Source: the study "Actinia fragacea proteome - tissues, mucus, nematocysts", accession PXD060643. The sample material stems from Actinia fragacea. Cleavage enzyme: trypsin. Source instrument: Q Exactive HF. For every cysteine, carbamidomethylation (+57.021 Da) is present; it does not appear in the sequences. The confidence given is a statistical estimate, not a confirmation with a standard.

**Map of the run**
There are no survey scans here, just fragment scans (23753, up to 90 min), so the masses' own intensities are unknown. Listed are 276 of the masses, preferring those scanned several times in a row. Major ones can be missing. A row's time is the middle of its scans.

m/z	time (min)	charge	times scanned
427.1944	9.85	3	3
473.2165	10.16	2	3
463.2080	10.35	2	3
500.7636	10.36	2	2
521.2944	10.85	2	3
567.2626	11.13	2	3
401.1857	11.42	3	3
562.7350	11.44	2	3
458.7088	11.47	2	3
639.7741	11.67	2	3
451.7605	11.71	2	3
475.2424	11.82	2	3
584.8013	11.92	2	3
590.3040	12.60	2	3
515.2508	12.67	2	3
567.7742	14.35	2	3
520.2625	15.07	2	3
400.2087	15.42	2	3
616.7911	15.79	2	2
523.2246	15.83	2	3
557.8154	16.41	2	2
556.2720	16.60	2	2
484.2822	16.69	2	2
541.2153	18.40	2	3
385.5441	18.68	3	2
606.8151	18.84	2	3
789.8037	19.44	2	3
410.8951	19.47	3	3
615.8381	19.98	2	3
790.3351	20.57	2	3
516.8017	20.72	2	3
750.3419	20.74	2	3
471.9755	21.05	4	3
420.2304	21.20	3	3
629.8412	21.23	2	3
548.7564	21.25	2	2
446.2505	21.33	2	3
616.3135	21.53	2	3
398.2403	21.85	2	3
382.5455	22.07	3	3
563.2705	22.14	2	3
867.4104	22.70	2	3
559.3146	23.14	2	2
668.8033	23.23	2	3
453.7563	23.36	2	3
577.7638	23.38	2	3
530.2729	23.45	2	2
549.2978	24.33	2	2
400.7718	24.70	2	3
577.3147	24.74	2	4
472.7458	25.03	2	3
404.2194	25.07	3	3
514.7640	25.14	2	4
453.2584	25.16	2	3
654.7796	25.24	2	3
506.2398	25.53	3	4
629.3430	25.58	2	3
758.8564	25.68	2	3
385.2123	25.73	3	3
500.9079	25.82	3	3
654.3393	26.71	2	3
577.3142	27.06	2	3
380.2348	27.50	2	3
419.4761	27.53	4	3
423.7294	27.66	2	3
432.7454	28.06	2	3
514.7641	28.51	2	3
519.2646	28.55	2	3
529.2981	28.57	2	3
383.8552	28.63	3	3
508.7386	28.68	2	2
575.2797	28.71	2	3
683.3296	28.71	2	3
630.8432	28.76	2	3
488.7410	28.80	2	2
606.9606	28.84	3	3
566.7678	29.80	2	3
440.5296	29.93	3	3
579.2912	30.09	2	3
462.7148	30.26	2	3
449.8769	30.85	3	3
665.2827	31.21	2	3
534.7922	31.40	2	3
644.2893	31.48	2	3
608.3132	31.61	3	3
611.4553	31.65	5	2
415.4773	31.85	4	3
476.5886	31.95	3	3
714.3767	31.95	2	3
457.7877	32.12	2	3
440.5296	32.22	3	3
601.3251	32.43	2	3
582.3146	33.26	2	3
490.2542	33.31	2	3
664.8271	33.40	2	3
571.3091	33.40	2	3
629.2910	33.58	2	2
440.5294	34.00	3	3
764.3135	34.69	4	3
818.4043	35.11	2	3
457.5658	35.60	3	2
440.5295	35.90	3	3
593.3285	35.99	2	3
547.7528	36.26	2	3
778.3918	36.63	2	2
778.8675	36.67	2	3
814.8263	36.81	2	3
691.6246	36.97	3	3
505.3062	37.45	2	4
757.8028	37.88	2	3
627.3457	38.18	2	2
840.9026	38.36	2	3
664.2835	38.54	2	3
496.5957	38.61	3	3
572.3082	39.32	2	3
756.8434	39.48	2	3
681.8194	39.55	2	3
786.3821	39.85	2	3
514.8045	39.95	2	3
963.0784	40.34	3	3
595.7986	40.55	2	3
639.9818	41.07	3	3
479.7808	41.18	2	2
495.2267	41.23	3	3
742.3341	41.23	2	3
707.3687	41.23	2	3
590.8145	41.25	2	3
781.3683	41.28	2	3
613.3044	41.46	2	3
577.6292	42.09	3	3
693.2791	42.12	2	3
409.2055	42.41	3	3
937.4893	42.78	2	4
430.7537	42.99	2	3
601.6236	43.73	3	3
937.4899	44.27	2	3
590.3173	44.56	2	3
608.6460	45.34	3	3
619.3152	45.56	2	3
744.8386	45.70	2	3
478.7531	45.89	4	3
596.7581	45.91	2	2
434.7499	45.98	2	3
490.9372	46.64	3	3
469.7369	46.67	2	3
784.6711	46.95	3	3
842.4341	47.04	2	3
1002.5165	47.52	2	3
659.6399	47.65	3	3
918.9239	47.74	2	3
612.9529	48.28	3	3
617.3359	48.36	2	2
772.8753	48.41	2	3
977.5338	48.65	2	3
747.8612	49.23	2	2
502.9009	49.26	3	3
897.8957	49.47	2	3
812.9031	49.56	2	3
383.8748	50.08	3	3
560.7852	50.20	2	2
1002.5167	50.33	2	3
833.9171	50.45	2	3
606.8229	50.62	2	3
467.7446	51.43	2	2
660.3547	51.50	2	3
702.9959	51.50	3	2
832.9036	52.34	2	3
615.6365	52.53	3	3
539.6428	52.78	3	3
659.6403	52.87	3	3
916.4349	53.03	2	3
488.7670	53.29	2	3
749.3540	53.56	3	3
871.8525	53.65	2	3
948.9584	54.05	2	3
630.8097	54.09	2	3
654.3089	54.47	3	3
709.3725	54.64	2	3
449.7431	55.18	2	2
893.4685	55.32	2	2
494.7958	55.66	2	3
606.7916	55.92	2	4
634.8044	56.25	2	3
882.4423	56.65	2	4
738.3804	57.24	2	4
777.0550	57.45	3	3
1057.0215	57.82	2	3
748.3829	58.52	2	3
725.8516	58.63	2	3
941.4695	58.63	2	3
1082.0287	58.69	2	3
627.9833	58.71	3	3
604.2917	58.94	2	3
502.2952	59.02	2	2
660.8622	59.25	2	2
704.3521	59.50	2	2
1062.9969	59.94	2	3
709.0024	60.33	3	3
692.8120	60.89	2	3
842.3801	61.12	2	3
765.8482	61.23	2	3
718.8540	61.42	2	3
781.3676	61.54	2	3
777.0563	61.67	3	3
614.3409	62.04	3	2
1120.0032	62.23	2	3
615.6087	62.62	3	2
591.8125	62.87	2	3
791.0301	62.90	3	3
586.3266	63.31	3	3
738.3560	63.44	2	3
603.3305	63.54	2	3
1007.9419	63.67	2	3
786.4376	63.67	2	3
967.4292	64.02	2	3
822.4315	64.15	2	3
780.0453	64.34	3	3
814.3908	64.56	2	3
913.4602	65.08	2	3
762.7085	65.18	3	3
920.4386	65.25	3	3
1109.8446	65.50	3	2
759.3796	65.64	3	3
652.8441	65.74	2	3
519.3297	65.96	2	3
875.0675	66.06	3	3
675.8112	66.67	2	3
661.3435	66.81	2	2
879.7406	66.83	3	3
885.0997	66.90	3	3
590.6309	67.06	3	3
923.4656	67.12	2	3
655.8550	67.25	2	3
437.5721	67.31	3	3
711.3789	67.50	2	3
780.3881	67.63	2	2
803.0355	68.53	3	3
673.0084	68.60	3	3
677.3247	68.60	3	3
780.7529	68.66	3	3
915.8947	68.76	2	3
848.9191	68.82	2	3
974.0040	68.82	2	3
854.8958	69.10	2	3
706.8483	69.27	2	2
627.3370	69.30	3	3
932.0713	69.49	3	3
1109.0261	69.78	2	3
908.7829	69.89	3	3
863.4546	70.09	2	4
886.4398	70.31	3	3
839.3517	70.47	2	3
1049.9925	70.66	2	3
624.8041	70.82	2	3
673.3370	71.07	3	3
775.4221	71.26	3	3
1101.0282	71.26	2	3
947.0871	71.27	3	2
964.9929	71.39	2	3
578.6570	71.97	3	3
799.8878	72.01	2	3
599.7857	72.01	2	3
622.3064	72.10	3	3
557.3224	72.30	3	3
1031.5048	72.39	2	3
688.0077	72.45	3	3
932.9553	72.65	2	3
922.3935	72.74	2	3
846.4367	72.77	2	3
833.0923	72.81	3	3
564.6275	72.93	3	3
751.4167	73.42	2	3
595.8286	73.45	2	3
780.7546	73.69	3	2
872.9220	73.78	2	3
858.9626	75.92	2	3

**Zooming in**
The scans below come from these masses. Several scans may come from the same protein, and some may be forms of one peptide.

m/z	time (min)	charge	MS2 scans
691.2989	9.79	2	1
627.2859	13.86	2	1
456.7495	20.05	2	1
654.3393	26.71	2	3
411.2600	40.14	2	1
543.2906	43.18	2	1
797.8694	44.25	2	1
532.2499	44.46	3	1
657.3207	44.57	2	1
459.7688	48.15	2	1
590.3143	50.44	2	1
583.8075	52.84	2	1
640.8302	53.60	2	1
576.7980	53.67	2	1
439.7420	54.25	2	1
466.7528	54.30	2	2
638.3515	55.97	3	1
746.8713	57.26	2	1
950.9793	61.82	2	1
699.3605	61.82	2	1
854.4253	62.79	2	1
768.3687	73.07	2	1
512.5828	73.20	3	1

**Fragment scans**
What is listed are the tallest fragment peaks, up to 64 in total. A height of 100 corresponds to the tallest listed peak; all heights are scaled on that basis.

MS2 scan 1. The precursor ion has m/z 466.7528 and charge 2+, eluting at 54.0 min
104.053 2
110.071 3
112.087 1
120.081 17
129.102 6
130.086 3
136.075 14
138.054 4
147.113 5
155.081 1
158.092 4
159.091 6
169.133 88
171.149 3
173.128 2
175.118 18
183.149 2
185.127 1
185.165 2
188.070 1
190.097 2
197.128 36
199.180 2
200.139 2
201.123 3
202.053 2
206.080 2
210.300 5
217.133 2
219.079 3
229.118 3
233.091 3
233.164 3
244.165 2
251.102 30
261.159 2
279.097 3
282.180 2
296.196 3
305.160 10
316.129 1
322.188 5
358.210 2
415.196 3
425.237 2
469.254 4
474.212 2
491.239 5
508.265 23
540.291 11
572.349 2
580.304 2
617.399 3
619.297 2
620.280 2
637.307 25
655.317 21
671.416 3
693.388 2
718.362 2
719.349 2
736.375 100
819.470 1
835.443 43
Peak annotations: [(175.118, "y1 +R"), (322.188, "y2 +F"), (508.265, "y3 +W"), (637.307, "y4 +E"), (736.375, "y5 +V"), (835.443, "y6 +V"), (197.128, "b2 +PV"), (296.196, "b3 +V"), (425.237, "b4 +E"), (158.092, "y1-NH3"), (305.160, "y2-NH3"), (491.239, "y3-NH3"), (619.297, "y4-H2O"), (620.280, "y4-NH3"), (718.362, "y5-H2O"), (719.349, "y5-NH3"), (169.133, "a2"), (201.123, "internal-VE-CO"), (229.118, "internal-VE"), (316.129, "internal-EW"), (415.196, "internal-VEW"), (112.087, "immonium R-NH3"), (120.081, "immonium F"), (159.091, "immonium W")]
ID: PVVEWFR (near certain, 99%)
Source protein: a variant or close relative of Titin-like isoform X3 (LOC116288075, A0A6P8HDK5, Actinia tenebrosa)

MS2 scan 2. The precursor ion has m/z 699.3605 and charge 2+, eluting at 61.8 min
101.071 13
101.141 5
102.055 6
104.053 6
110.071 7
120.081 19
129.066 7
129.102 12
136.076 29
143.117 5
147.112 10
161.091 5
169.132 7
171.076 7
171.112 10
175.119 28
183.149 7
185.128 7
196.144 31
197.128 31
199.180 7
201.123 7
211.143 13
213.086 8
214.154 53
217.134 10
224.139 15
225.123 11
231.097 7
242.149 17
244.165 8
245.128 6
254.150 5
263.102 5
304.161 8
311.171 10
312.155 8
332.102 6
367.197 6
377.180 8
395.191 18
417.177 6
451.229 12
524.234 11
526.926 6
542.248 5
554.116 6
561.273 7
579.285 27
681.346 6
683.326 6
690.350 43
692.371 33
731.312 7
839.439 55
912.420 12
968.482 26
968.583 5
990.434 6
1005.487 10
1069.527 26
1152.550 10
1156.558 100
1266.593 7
Peak annotations: [(175.119, "y1 +R"), (304.161, "y2 +E"), (451.229, "y3 +F"), (579.285, "y4 +Q"), (692.371, "y5 +L"), (839.439, "y6 +F"), (968.482, "y7 +E"), (1069.527, "y8 +T"), (1156.558, "y9 +S"), (242.149, "b2 +QL"), (561.273, "y4-H2O"), (224.139, "b2-H2O"), (225.123, "b2-NH3"), (311.171, "b3-H2O"), (312.155, "b3-NH3"), (542.248, "b5-NH3"), (101.071, "a1"), (214.154, "a2"), (690.350, "precursor-H2O^2"), (201.123, "internal-LS"), (213.086, "internal-TE-H2O"), (231.097, "internal-TE"), (102.055, "immonium E"), (120.081, "immonium F")]
ID: QLSTEFLQFER (very likely, 90%)
Source protein: Titin-like isoform X3 (LOC116288075, A0A6P8HDK5, Actinia tenebrosa)

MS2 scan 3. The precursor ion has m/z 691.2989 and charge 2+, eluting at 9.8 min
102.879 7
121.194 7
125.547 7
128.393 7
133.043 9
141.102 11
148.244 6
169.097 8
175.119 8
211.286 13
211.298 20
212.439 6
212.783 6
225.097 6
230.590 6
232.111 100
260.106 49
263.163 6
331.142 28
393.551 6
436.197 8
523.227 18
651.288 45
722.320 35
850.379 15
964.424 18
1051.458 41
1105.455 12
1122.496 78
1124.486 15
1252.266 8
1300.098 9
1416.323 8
Peak annotations: [(175.119, "y1 +R"), (436.197, "y3 +TC"), (523.227, "y4 +S"), (651.288, "y6 +GA"), (722.320, "y7 +A"), (850.379, "y8 +Q"), (964.424, "y9 +N"), (1051.458, "y10 +S"), (1122.496, "y11 +A"), (260.106, "b2 +CV"), (331.142, "b3 +A"), (1105.455, "y11-NH3"), (133.043, "a1"), (232.111, "a2")]
ID: CVASNQAGASTCR (near certain, 99%)
Source protein: a variant or close relative of Titin-like isoform X3 (LOC116288075, A0A6P8HDK5, Actinia tenebrosa)

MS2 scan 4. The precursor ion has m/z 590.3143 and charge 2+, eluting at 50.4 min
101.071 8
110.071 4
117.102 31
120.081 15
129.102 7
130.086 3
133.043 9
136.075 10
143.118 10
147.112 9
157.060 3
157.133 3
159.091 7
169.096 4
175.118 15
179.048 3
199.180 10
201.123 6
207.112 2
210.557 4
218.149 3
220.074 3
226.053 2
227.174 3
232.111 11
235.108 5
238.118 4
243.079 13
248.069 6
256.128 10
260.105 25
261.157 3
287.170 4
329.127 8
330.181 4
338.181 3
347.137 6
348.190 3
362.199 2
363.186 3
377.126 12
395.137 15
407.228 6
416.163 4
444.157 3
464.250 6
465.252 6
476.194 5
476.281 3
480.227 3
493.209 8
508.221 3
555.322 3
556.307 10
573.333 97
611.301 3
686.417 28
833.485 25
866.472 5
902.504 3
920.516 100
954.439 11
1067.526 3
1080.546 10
Peak annotations: [(175.118, "y1 +R"), (476.281, "y4 +STI"), (573.333, "y5 +P"), (287.170, "y5^2"), (686.417, "y6 +L"), (833.485, "y7 +F"), (920.516, "y8 +S"), (1080.546, "y9 +C"), (260.105, "b2 +VC"), (347.137, "b3 +S"), (555.322, "y5-H2O"), (556.307, "y5-NH3"), (902.504, "y8-H2O"), (329.127, "b3-H2O"), (476.194, "b4-H2O"), (232.111, "a2"), (207.112, "internal-SF-CO"), (220.074, "internal-CS-CO"), (235.108, "internal-SF"), (248.069, "internal-CS"), (261.157, "internal-FL"), (330.181, "internal-SFL-H2O"), (348.190, "internal-SFL"), (377.126, "internal-CSF-H2O"), (395.137, "internal-CSF"), (508.221, "internal-CSFL"), (120.081, "immonium F"), (133.043, "immonium C(cam)")]
ID: VCSFLPSTIR (near certain, 99%)
Source protein: Prosaposin-like (LOC116298099, A0A6P8I3B0, Actinia tenebrosa)

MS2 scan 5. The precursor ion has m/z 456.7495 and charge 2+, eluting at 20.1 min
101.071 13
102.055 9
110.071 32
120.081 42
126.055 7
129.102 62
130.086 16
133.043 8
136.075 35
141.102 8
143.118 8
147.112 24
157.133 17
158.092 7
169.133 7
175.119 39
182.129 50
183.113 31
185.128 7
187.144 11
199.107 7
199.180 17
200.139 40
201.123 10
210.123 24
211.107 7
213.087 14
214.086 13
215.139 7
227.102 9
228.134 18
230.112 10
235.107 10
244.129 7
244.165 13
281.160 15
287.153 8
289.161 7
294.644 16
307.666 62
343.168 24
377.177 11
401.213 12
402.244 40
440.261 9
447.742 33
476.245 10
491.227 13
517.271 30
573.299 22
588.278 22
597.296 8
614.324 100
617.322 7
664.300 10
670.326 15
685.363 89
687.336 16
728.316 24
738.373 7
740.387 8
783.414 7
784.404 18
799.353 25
Peak annotations: [(175.119, "y1 +R"), (289.161, "y2 +N"), (402.244, "y3 +L"), (517.271, "y4 +D"), (614.324, "y5 +P"), (307.666, "y5^2"), (685.363, "y6 +A"), (228.134, "b2 +QV"), (738.373, "b7"), (158.092, "y1-NH3"), (597.296, "y5-NH3"), (210.123, "b2-H2O"), (211.107, "b2-NH3"), (281.160, "b3-H2O"), (101.071, "a1"), (200.139, "a2"), (447.742, "precursor-H2O^2"), (213.087, "internal-PD")]
ID: QVAPDLNR (near certain, 99%)
Source protein: Titin-like isoform X3 (LOC116288075, A0A6P8HDK5, Actinia tenebrosa)

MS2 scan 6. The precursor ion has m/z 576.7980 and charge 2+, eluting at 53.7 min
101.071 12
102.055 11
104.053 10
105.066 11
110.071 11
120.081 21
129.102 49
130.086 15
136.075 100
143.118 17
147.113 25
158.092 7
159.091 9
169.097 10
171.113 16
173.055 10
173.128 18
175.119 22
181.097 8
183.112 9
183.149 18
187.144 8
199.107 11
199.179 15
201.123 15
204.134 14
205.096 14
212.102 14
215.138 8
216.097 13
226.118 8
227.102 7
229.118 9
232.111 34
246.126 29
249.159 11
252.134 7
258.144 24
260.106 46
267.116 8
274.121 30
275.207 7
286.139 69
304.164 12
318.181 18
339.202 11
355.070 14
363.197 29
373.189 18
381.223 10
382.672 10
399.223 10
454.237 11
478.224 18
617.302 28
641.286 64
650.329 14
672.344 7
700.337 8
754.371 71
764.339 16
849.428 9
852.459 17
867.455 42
Peak annotations: [(175.119, "y1 +R"), (363.197, "y3 +TS"), (478.224, "y4 +D"), (641.286, "y5 +Y"), (754.371, "y6 +L"), (867.455, "y7 +L"), (173.055, "b2 +DG"), (286.139, "b3 +L"), (399.223, "b4 +L"), (158.092, "y1-NH3"), (258.144, "a3"), (136.075, "immonium Y")]
ID: DGLLLYDTSR (near certain, 99%)
Source protein: a variant or close relative of Titin-like isoform X3 (LOC116288075, A0A6P8HDK5, Actinia tenebrosa)

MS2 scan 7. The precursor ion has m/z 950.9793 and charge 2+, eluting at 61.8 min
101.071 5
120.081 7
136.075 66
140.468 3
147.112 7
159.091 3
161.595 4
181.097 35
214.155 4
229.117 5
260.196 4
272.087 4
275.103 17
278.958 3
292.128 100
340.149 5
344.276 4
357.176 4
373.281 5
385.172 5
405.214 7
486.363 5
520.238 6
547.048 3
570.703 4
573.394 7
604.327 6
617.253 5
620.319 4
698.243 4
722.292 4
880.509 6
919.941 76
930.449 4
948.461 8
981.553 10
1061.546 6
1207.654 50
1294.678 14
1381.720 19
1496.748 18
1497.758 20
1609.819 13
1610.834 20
Peak annotations: [(147.112, "y1 +K"), (260.196, "y2 +I"), (373.281, "y3 +L"), (486.363, "y4 +L"), (573.394, "y5 +S"), (880.509, "y8 +GSY"), (981.553, "y9 +T"), (1207.654, "y11 +PE"), (604.327, "y11^2"), (1294.678, "y12 +S"), (1381.720, "y13 +S"), (1496.748, "y14 +D"), (1609.819, "y15 +I"), (292.128, "b2 +YQ"), (405.214, "b3 +I"), (520.238, "b4 +D"), (275.103, "b2-NH3"), (229.117, "internal-ID"), (357.176, "internal-QID"), (385.172, "internal-PETG"), (101.071, "immonium Q"), (136.075, "immonium Y"), (1497.758, "y14 isotope"), (1610.834, "y15 isotope")]
ID: YQIDSSPETGSYSLLIK (near certain, 99%)
Source protein: a variant or close relative of Titin-like isoform X3 (LOC116288075, A0A6P8HDK5, Actinia tenebrosa)

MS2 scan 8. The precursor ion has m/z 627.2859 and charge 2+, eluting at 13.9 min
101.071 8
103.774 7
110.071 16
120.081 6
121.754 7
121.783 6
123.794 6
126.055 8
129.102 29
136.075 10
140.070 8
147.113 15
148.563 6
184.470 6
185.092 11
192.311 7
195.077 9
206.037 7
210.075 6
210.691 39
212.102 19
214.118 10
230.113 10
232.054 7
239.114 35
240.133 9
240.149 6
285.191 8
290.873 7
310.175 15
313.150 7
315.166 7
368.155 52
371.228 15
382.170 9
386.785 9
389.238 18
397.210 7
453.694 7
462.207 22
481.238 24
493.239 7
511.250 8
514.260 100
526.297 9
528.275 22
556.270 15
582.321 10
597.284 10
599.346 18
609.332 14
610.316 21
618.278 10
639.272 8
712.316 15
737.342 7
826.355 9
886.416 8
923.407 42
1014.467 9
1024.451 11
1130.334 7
Peak annotations: [(147.113, "y1 +K"), (310.175, "y2 +Y"), (597.284, "y5 +TGE"), (712.316, "y6 +D"), (826.355, "y7 +N"), (923.407, "y8 +P"), (462.207, "y8^2"), (1024.451, "y9 +T"), (230.113, "b2 +QT"), (129.102, "y1-H2O"), (453.694, "y8-NH3^2"), (212.102, "b2-H2O"), (313.150, "b3-H2O"), (639.272, "b6-H2O"), (101.071, "a1"), (618.278, "precursor-H2O^2"), (136.075, "immonium Y")]
ID: QTTPNDTGEYK (near certain, 99%)
Source protein: a variant or close relative of Titin-like isoform X3 (LOC116288075, A0A6P8HDK5, Actinia tenebrosa)

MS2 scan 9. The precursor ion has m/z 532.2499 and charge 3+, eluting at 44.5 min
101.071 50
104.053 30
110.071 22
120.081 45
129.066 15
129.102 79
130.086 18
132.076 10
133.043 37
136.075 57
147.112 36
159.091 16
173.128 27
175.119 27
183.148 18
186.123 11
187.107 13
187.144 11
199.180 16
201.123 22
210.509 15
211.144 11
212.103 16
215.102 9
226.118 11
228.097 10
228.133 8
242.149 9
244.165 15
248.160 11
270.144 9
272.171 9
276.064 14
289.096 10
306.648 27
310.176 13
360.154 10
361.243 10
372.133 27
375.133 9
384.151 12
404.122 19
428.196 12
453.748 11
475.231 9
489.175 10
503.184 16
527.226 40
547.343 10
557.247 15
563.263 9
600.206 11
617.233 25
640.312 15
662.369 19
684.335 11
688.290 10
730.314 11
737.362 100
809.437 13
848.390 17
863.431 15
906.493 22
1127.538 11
Peak annotations: [(147.112, "y1 +K"), (310.176, "y2 +Y"), (527.226, "y4 +GC"), (640.312, "y5 +I"), (737.362, "y6 +P"), (129.066, "b2 +GA"), (289.096, "b3 +C"), (404.122, "b4 +D"), (617.233, "b6 +VN"), (730.314, "b7 +I"), (129.102, "y1-H2O"), (130.086, "y1-NH3"), (848.390, "y7-NH3"), (600.206, "b6-NH3"), (101.071, "a2"), (375.133, "internal-CDV"), (428.196, "internal-PIGC"), (489.175, "internal-CDVN"), (133.043, "immonium C(cam)"), (136.075, "immonium Y")]
ID: GACDVNIQPIGCYK (near certain, 99%)
Source protein: Uncharacterized protein LOC116288607 (LOC116288607, A0A6P8HF99, Actinia tenebrosa)

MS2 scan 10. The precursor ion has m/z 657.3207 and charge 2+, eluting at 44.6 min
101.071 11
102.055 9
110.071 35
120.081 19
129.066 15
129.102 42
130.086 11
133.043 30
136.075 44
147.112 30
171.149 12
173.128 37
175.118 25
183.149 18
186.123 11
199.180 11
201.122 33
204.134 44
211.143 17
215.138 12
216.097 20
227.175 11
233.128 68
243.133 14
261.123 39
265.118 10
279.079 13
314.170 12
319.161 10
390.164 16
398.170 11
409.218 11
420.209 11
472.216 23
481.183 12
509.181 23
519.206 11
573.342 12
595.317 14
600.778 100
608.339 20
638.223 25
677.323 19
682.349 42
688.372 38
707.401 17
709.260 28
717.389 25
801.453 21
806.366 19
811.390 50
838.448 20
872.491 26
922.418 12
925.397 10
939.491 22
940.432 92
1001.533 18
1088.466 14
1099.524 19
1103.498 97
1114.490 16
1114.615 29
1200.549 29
Peak annotations: [(175.118, "y1 +R"), (409.218, "y3 +FS"), (595.317, "y5 +SV"), (682.349, "y6 +S"), (811.390, "y7 +E"), (940.432, "y8 +E"), (1103.498, "y9 +Y"), (1200.549, "y10 +P"), (600.778, "y10^2"), (211.143, "b2 +IP"), (922.418, "y8-H2O"), (183.149, "a2"), (390.164, "internal-PYE"), (519.206, "internal-PYEE"), (102.055, "immonium E"), (120.081, "immonium F"), (136.075, "immonium Y")]
ID: IPYEESSVFSR (near certain, 99%)
Source protein: HSPB1-associated protein 1-like (LOC116298321, A0A6P8IB51, Actinia tenebrosa)

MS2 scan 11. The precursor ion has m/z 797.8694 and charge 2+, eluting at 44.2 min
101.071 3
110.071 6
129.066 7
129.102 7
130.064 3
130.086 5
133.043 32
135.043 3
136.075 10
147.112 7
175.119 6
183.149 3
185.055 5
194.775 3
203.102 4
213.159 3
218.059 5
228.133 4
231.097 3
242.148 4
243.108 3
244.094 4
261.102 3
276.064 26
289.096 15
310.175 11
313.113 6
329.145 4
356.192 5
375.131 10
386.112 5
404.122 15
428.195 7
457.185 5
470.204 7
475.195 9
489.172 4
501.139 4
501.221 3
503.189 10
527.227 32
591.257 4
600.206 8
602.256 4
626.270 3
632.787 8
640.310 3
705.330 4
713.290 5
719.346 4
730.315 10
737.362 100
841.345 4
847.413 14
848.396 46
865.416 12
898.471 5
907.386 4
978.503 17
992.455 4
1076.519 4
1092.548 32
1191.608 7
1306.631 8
Same neutral mass as scan 9, at another charge and at about the same time. The peaks in common include that scan's b3, b4, b7, y1, y2, y4, y5 and y6.
Peak annotations: [(147.112, "y1 +K"), (310.175, "y2 +Y"), (470.204, "y3 +C"), (527.227, "y4 +G"), (640.310, "y5 +I"), (737.362, "y6 +P"), (865.416, "y7 +Q"), (978.503, "y8 +I"), (1092.548, "y9 +N"), (1191.608, "y10 +V"), (1306.631, "y11 +D"), (129.066, "b2 +GA"), (289.096, "b3 +C"), (404.122, "b4 +D"), (503.189, "b5 +V"), (730.315, "b7 +NI"), (129.102, "y1-H2O"), (130.086, "y1-NH3"), (848.396, "y7-NH3"), (386.112, "b4-H2O"), (600.206, "b6-NH3"), (713.290, "b7-NH3"), (841.345, "b8-NH3"), (101.071, "a2"), (261.102, "a3"), (475.195, "a5"), (218.059, "internal-GC"), (228.133, "internal-NI"), (242.148, "internal-IQ"), (276.064, "internal-CD"), (329.145, "internal-DVN"), (356.192, "internal-NIQ"), (375.131, "internal-CDV"), (428.195, "internal-PIGC"), (489.172, "internal-CDVN"), (591.257, "internal-PIGCY"), (133.043, "immonium C(cam)"), (136.075, "immonium Y")]
ID: GACDVNIQPIGCYK (near certain, 99%)
Source protein: Uncharacterized protein LOC116288607 (LOC116288607, A0A6P8HF99, Actinia tenebrosa)

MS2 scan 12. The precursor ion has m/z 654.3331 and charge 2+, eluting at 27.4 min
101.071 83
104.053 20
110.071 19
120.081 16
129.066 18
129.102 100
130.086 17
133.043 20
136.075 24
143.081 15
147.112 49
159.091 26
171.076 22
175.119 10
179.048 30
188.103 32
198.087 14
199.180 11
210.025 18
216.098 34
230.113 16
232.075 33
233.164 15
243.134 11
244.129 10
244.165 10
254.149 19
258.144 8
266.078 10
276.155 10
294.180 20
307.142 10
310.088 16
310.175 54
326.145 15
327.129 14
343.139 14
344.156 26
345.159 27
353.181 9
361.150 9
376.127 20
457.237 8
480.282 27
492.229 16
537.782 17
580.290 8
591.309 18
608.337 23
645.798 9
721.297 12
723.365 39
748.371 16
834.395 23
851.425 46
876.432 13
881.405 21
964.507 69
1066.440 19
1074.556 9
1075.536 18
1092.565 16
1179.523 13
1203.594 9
Peak annotations: [(147.112, "y1 +K"), (310.175, "y2 +Y"), (480.282, "y4 +GI"), (608.337, "y5 +Q"), (723.365, "y6 +D"), (851.425, "y7 +Q"), (964.507, "y8 +L"), (1092.565, "y9 +Q"), (216.098, "b2 +NT"), (344.156, "b3 +Q"), (457.237, "b4 +L"), (129.102, "y1-H2O"), (130.086, "y1-NH3"), (591.309, "y5-NH3"), (353.181, "y6-H2O^2"), (834.395, "y7-NH3"), (1074.556, "y9-H2O"), (1075.536, "y9-NH3"), (537.782, "y9-H2O^2"), (198.087, "b2-H2O"), (326.145, "b3-H2O"), (327.129, "b3-NH3"), (188.103, "a2"), (230.113, "internal-TQ"), (101.071, "immonium Q"), (136.075, "immonium Y")]
ID: NTQLQDQGIYK (near certain, 99%)
Source protein: a variant or close relative of Titin-like isoform X3 (LOC116288075, A0A6P8HDK5, Actinia tenebrosa)

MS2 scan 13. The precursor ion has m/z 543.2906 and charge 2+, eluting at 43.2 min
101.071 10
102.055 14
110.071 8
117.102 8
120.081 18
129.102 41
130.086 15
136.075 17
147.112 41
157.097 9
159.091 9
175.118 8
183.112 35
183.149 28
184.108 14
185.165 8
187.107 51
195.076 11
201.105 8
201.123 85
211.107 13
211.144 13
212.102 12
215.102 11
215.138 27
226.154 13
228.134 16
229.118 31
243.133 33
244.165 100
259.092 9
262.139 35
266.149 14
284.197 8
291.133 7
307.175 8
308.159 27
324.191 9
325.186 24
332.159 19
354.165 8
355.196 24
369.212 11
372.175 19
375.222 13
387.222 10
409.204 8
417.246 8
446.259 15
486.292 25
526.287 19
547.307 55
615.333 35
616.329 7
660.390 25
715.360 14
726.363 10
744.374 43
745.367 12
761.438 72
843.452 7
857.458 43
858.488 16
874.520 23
Peak annotations: [(147.112, "y1 +K"), (244.165, "y2 +P"), (486.292, "y4 +LE"), (615.333, "y5 +E"), (744.374, "y6 +E"), (857.458, "y7 +L"), (229.118, "b2 +EV"), (129.102, "y1-H2O"), (130.086, "y1-NH3"), (226.154, "y2-H2O"), (355.196, "y3-H2O"), (726.363, "y6-H2O"), (211.107, "b2-H2O"), (324.191, "b3-H2O"), (102.055, "a1"), (201.123, "a2"), (354.165, "internal-LEE-H2O"), (372.175, "internal-LEE")]
ID: EVLEELEPK (near certain, 99%)
Source protein: MAGUK p55 subfamily member 6-like isoform X1 (LOC116295784, A0A6P8HW41, Actinia tenebrosa)
Probably co-isolated: NPITLTAIDK [z=2] - b2 212.102, y2 262.139, b3 325.186, y3 375.222, y4 446.259, y5 547.307, y6 660.390, y7 761.438, y8 874.520

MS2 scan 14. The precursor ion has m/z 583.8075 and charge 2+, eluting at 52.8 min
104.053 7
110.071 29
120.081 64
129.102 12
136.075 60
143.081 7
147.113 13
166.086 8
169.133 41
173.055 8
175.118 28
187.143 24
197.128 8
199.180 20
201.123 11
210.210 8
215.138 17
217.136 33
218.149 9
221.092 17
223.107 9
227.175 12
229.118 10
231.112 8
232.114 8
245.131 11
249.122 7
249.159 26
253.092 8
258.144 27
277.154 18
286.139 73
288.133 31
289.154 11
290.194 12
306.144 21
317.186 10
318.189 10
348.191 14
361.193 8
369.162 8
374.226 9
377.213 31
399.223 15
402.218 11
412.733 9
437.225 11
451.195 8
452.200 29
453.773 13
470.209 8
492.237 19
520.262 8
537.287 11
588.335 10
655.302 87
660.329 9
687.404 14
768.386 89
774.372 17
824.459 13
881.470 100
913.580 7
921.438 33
Peak annotations: [(175.118, "y1 +R"), (377.213, "y3 +TT"), (492.237, "y4 +D"), (655.302, "y5 +Y"), (768.386, "y6 +L"), (881.470, "y7 +L"), (173.055, "b2 +DG"), (286.139, "b3 +I"), (399.223, "b4 +L"), (258.144, "a3"), (199.180, "internal-IL-CO"), (227.175, "internal-IL"), (249.159, "internal-LY-CO"), (277.154, "internal-LY"), (136.075, "immonium Y")]
ID: DGILLYDTTR (near certain, 99%)
Source protein: a variant or close relative of Titin-like isoform X3 (LOC116288075, A0A6P8HDK5, Actinia tenebrosa)

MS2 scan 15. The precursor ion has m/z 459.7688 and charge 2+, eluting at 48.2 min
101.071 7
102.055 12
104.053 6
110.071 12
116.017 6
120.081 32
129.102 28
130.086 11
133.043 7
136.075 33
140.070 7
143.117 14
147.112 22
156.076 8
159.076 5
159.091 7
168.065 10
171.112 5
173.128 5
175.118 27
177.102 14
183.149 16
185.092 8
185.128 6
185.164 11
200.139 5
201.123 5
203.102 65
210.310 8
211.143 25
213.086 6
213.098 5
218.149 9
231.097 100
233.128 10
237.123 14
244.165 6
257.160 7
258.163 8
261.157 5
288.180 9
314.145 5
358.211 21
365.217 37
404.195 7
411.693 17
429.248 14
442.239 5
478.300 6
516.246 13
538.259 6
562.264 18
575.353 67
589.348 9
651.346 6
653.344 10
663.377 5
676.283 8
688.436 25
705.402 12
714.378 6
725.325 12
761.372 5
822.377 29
Peak annotations: [(147.112, "y1 +K"), (218.149, "y2 +A"), (365.217, "y3 +F"), (478.300, "y4 +I"), (575.353, "y5 +P"), (288.180, "y5^2"), (688.436, "y6 +I"), (231.097, "b2 +TE"), (129.102, "y1-H2O"), (130.086, "y1-NH3"), (200.139, "y2-H2O"), (201.123, "y2-NH3"), (213.086, "b2-H2O"), (203.102, "a2"), (183.149, "internal-IP-CO"), (211.143, "internal-IP"), (261.157, "internal-IF"), (358.211, "internal-PIF"), (429.248, "internal-PIFA"), (102.055, "immonium E"), (120.081, "immonium F")]
ID: TEIPIFAK (near certain, 99%)
Source protein: a variant or close relative of Titin-like isoform X3 (LOC116288075, A0A6P8HDK5, Actinia tenebrosa)

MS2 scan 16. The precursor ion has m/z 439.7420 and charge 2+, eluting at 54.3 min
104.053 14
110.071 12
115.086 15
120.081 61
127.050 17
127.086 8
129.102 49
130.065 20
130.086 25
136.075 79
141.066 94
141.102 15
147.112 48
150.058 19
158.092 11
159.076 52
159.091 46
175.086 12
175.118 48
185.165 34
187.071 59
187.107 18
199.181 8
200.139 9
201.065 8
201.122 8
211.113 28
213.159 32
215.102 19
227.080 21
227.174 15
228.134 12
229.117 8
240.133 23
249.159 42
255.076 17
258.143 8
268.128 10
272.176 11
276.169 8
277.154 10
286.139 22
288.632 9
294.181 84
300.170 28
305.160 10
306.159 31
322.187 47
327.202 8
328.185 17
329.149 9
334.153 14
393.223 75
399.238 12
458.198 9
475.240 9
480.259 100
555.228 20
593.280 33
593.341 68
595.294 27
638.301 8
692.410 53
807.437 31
Peak annotations: [(147.112, "y1 +K"), (294.181, "y2 +F"), (480.259, "y3 +W"), (593.341, "y4 +I"), (692.410, "y5 +V"), (807.437, "y6 +D"), (187.071, "b2 +AD"), (286.139, "b3 +V"), (129.102, "y1-H2O"), (130.086, "y1-NH3"), (276.169, "y2-H2O"), (277.154, "y2-NH3"), (268.128, "b3-H2O"), (159.076, "a2"), (258.143, "a3"), (328.185, "internal-DVI"), (399.238, "internal-VIW"), (120.081, "immonium F"), (159.091, "immonium W")]
ID: ADVIWFK (near certain, 99%)
Source protein: a variant or close relative of Titin-like isoform X3 (LOC116288075, A0A6P8HDK5, Actinia tenebrosa)

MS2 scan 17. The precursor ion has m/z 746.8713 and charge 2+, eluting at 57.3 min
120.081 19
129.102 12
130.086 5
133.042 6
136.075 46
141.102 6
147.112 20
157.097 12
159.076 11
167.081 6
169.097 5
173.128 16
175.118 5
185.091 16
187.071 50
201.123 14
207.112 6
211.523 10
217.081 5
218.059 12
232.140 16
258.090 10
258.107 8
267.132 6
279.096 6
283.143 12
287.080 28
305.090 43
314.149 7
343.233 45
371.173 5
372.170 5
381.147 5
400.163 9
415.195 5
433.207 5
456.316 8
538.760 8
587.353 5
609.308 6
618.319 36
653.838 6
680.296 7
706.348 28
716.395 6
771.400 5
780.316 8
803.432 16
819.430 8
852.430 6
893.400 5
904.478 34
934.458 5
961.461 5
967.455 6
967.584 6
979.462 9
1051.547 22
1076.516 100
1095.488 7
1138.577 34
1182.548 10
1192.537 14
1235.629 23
Peak annotations: [(147.112, "y1 +K"), (343.233, "y3 +PV"), (456.316, "y4 +L"), (587.353, "y5 +M"), (716.395, "y6 +E"), (803.432, "y7 +S"), (904.478, "y8 +T"), (1051.547, "y9 +F"), (1138.577, "y10 +S"), (1235.629, "y11 +P"), (618.319, "y11^2"), (653.838, "y12^2 +A"), (187.071, "b2 +GE"), (258.107, "b3 +A"), (129.102, "y1-H2O"), (130.086, "y1-NH3"), (609.308, "y11-H2O^2"), (159.076, "a2"), (433.207, "internal-PSFT"), (120.081, "immonium F")]
ID: GEAPSFTSEMLPVK (near certain, 99%)
Source protein: a variant or close relative of Titin-like isoform X3 (LOC116288075, A0A6P8HDK5, Actinia tenebrosa)
Probably co-isolated: CGSLPCLPYVDGR [z=2] - y1 175.118, b2 218.059, y2 232.140, b3 305.090, y6 706.348, y7 819.430, y8 979.462, y9 1076.516

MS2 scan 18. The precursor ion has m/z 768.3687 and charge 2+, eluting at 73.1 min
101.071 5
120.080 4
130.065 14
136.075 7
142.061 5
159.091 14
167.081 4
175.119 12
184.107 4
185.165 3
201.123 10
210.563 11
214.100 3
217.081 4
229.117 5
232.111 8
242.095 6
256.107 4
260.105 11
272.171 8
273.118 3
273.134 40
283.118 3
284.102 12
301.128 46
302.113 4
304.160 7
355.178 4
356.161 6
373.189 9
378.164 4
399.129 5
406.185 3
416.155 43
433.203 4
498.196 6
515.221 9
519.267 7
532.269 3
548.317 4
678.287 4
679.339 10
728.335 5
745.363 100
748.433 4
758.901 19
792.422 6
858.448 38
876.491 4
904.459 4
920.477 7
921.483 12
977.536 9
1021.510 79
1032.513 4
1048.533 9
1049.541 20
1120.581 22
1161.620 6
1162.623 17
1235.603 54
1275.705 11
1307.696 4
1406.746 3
Peak annotations: [(175.119, "y1 +R"), (406.185, "y3 +AC"), (519.267, "y4 +L"), (745.363, "y6 +PE"), (373.189, "y6^2"), (858.448, "y7 +L"), (1021.510, "y8 +Y"), (1120.581, "y9 +V"), (1235.603, "y10 +D"), (301.128, "b2 +NW"), (416.155, "b3 +D"), (515.221, "b4 +V"), (678.287, "b5 +Y"), (728.335, "y6-NH3"), (283.118, "b2-H2O"), (284.102, "b2-NH3"), (399.129, "b3-NH3"), (498.196, "b4-NH3"), (273.134, "a2"), (302.113, "internal-WD"), (378.164, "internal-DVY"), (136.075, "immonium Y"), (159.091, "immonium W")]
ID: NWDVYLPELACR (near certain, 99%)
Source protein: Uncharacterized protein LOC116288607 (LOC116288607, A0A6P8HF99, Actinia tenebrosa)
Probably co-isolated: DISELTQSIYIPR [z=2] - b2 229.117, y2 272.171, y4 548.317, y6 748.433, y7 876.491, y8 977.536

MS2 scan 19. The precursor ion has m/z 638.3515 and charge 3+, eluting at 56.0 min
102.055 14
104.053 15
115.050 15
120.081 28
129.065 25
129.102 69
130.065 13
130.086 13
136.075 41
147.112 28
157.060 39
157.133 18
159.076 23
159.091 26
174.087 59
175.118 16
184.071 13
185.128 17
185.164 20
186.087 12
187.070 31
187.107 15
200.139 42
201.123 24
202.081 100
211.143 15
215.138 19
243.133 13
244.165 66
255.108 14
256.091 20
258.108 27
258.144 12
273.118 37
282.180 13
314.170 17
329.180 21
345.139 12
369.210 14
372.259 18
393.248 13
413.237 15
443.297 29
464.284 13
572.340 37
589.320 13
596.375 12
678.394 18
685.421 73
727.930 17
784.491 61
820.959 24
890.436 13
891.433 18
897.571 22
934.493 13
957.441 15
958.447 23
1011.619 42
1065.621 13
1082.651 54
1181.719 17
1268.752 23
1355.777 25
Peak annotations: [(147.112, "y1 +K"), (244.165, "y2 +P"), (372.259, "y3 +K"), (443.297, "y4 +A"), (572.340, "y5 +E"), (685.421, "y6 +I"), (784.491, "y7 +V"), (897.571, "y8 +L"), (1011.619, "y9 +N"), (1082.651, "y10 +A"), (1181.719, "y11 +V"), (1268.752, "y12 +S"), (1355.777, "y13 +S"), (678.394, "y13^2"), (727.930, "y14^2 +V"), (820.959, "y16^2 +GE"), (202.081, "b2 +NS"), (273.118, "b3 +A"), (129.102, "y1-H2O"), (130.086, "y1-NH3"), (1065.621, "y10-NH3"), (184.071, "b2-H2O"), (255.108, "b3-H2O"), (256.091, "b3-NH3"), (174.087, "a2"), (129.065, "internal-AG"), (159.076, "internal-SA"), (186.087, "internal-AN"), (187.070, "internal-GE"), (187.107, "internal-VS"), (200.139, "internal-AK"), (215.138, "internal-IE-CO"), (243.133, "internal-IE"), (258.108, "internal-AGE"), (258.144, "internal-SVA"), (314.170, "internal-IEA"), (329.180, "internal-EAK"), (345.139, "internal-SAGE"), (413.237, "internal-VIEA"), (102.055, "immonium E")]
ID: NSAGEVSSVANLVIEAKPK (near certain, 99%)
Source protein: Titin-like isoform X3 (LOC116288075, A0A6P8HDK5, Actinia tenebrosa)

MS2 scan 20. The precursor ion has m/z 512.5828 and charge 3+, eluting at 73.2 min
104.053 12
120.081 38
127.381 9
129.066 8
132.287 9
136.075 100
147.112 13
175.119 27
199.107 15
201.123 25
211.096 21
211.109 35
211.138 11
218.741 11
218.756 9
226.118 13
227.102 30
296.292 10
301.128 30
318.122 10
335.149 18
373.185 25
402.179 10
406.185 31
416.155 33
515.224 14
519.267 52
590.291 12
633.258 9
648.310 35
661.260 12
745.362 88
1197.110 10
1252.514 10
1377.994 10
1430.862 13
The same neutral mass as scan 18, in a different charge state and at about the same time. The peaks in common include scan 18's b2, b3, b4, y1, y3, y4, y6 and y6^2.
Peak annotations: [(175.119, "y1 +R"), (335.149, "y2 +C"), (406.185, "y3 +A"), (519.267, "y4 +L"), (648.310, "y5 +E"), (745.362, "y6 +P"), (373.185, "y6^2"), (301.128, "b2 +NW"), (416.155, "b3 +D"), (515.224, "b4 +V"), (318.122, "y2-NH3"), (661.260, "b5-NH3"), (199.107, "internal-PE-CO"), (227.102, "internal-PE"), (136.075, "immonium Y")]
ID: NWDVYLPELACR (near certain, 99%)
Source protein: Uncharacterized protein LOC116288607 (LOC116288607, A0A6P8HF99, Actinia tenebrosa)

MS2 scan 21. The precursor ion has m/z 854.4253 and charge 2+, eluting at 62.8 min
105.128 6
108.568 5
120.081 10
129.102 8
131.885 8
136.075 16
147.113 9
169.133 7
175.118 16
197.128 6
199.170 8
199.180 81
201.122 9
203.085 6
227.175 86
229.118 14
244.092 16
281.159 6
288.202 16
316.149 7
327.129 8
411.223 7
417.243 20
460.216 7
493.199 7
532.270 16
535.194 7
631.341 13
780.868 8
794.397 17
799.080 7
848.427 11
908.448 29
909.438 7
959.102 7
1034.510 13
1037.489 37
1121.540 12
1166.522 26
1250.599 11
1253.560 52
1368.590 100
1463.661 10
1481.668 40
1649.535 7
Peak annotations: [(175.118, "y1 +R"), (288.202, "y2 +L"), (417.243, "y3 +E"), (532.270, "y4 +D"), (631.341, "y5 +V"), (794.397, "y6 +Y"), (908.448, "y7 +N"), (1037.489, "y8 +E"), (1166.522, "y9 +E"), (1253.560, "y10 +S"), (1368.590, "y11 +D"), (1481.668, "y12 +I"), (227.175, "b2 +IL"), (1463.661, "y12-H2O"), (199.180, "a2"), (201.122, "internal-ID-CO"), (229.118, "internal-ID"), (244.092, "internal-EN"), (316.149, "internal-IDS"), (136.075, "immonium Y")]
ID: ILIDSEENYVDELR (near certain, 99%)
Source protein: Titin-like isoform X3 (LOC116288075, A0A6P8HDK5, Actinia tenebrosa)

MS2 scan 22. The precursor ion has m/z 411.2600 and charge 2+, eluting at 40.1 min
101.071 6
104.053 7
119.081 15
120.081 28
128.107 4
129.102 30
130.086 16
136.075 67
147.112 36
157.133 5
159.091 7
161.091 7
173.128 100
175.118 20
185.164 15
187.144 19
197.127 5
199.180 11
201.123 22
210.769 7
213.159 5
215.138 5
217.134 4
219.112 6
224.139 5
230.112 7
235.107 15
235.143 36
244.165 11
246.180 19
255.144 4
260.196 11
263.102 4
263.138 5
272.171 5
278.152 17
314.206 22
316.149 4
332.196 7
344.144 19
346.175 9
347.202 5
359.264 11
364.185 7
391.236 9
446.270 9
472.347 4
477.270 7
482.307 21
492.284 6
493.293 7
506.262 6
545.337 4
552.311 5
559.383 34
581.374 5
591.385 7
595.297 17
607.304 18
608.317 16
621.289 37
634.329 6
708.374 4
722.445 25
Peak annotations: [(147.112, "y1 +K"), (246.180, "y2 +V"), (359.264, "y3 +L"), (472.347, "y4 +L"), (559.383, "y5 +S"), (722.445, "y6 +Y"), (263.138, "b2 +VY"), (129.102, "y1-H2O"), (130.086, "y1-NH3"), (235.143, "a2"), (314.206, "internal-SLL"), (346.175, "internal-YSL-H2O"), (364.185, "internal-YSL"), (477.270, "internal-YSLL"), (136.075, "immonium Y")]
ID: VYSLLVK (near certain, 99%)
Source protein: a variant or close relative of Titin-like isoform X3 (LOC116288075, A0A6P8HDK5, Actinia tenebrosa)

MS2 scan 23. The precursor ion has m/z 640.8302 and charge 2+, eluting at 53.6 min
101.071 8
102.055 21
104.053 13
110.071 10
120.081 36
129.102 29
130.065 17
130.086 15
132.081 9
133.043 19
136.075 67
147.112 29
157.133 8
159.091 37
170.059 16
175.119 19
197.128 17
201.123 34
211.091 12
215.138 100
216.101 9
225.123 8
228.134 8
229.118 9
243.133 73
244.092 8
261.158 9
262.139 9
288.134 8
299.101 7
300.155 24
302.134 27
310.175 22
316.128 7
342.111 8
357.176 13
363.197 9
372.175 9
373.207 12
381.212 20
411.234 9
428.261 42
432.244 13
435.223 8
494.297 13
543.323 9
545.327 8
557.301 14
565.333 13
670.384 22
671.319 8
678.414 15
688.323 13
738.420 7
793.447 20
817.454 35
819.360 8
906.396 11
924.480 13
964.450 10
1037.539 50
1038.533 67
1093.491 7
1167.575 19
Peak annotations: [(147.112, "y1 +K"), (310.175, "y2 +Y"), (381.212, "y3 +A"), (494.297, "y4 +L"), (565.333, "y5 +A"), (678.414, "y6 +L"), (793.447, "y7 +D"), (924.480, "y8 +M"), (1038.533, "y9 +N"), (1167.575, "y10 +E"), (243.133, "b2 +IE"), (357.176, "b3 +N"), (129.102, "y1-H2O"), (130.086, "y1-NH3"), (225.123, "b2-H2O"), (215.138, "a2"), (201.123, "internal-DL-CO"), (229.118, "internal-DL"), (244.092, "internal-EN"), (300.155, "internal-DLA"), (102.055, "immonium E"), (104.053, "immonium M"), (136.075, "immonium Y")]
ID: IENMDLALAYK (near certain, 99%)
Source protein: Protein NDRG4-like (LOC116294900, A0A6P8HQ02, Actinia tenebrosa)

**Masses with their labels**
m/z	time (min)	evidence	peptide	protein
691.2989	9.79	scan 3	CVASNQAGASTCR	a variant or close relative of Titin-like isoform X3 (A0A6P8HDK5)
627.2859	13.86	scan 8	QTTPNDTGEYK	a variant or close relative of Titin-like isoform X3 (A0A6P8HDK5)
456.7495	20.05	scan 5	QVAPDLNR	Titin-like isoform X3 (A0A6P8HDK5)
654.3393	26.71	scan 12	NTQLQDQGIYK	a variant or close relative of Titin-like isoform X3 (A0A6P8HDK5)
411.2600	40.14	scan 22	VYSLLVK	a variant or close relative of Titin-like isoform X3 (A0A6P8HDK5)
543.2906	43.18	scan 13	EVLEELEPK	MAGUK p55 subfamily member 6-like isoform X1 (A0A6P8HW41)
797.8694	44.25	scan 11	GACDVNIQPIGCYK	Uncharacterized protein LOC116288607 (A0A6P8HF99)
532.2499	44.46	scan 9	GACDVNIQPIGCYK	Uncharacterized protein LOC116288607 (A0A6P8HF99)
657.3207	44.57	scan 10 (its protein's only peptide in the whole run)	IPYEESSVFSR	HSPB1-associated protein 1-like (A0A6P8IB51) (rests on one peptide)
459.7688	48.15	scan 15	TEIPIFAK	a variant or close relative of Titin-like isoform X3 (A0A6P8HDK5)
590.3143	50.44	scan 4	VCSFLPSTIR	Prosaposin-like (A0A6P8I3B0)
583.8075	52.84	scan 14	DGILLYDTTR	a variant or close relative of Titin-like isoform X3 (A0A6P8HDK5)
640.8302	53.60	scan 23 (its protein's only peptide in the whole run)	IENMDLALAYK	Protein NDRG4-like (A0A6P8HQ02) (rests on one peptide)
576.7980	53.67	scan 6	DGLLLYDTSR	a variant or close relative of Titin-like isoform X3 (A0A6P8HDK5)
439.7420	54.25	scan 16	ADVIWFK	a variant or close relative of Titin-like isoform X3 (A0A6P8HDK5)
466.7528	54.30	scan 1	PVVEWFR	a variant or close relative of Titin-like isoform X3 (A0A6P8HDK5)
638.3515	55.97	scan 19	NSAGEVSSVANLVIEAKPK	Titin-like isoform X3 (A0A6P8HDK5)
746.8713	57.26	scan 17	GEAPSFTSEMLPVK	a variant or close relative of Titin-like isoform X3 (A0A6P8HDK5)
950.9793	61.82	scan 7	YQIDSSPETGSYSLLIK	a variant or close relative of Titin-like isoform X3 (A0A6P8HDK5)
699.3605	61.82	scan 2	QLSTEFLQFER	Titin-like isoform X3 (A0A6P8HDK5)
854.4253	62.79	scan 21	ILIDSEENYVDELR	Titin-like isoform X3 (A0A6P8HDK5)
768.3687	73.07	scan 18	NWDVYLPELACR	Uncharacterized protein LOC116288607 (A0A6P8HF99)
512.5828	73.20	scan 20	NWDVYLPELACR	Uncharacterized protein LOC116288607 (A0A6P8HF99)

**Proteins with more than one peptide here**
- Scans 1, 2, 3, 5, 6, 7, 8, 12, 14, 15, 16, 17, 19, 21 and 22: 15 peptides of Titin-like isoform X3 (LOC116288075, A0A6P8HDK5, Actinia tenebrosa) or of its close relatives.
- Scans 9, 11, 18 and 20: 2 peptides of Uncharacterized protein LOC116288607 (LOC116288607, A0A6P8HF99, Actinia tenebrosa). These scans cover residues 204-215 and 283-296 of its 431 residues.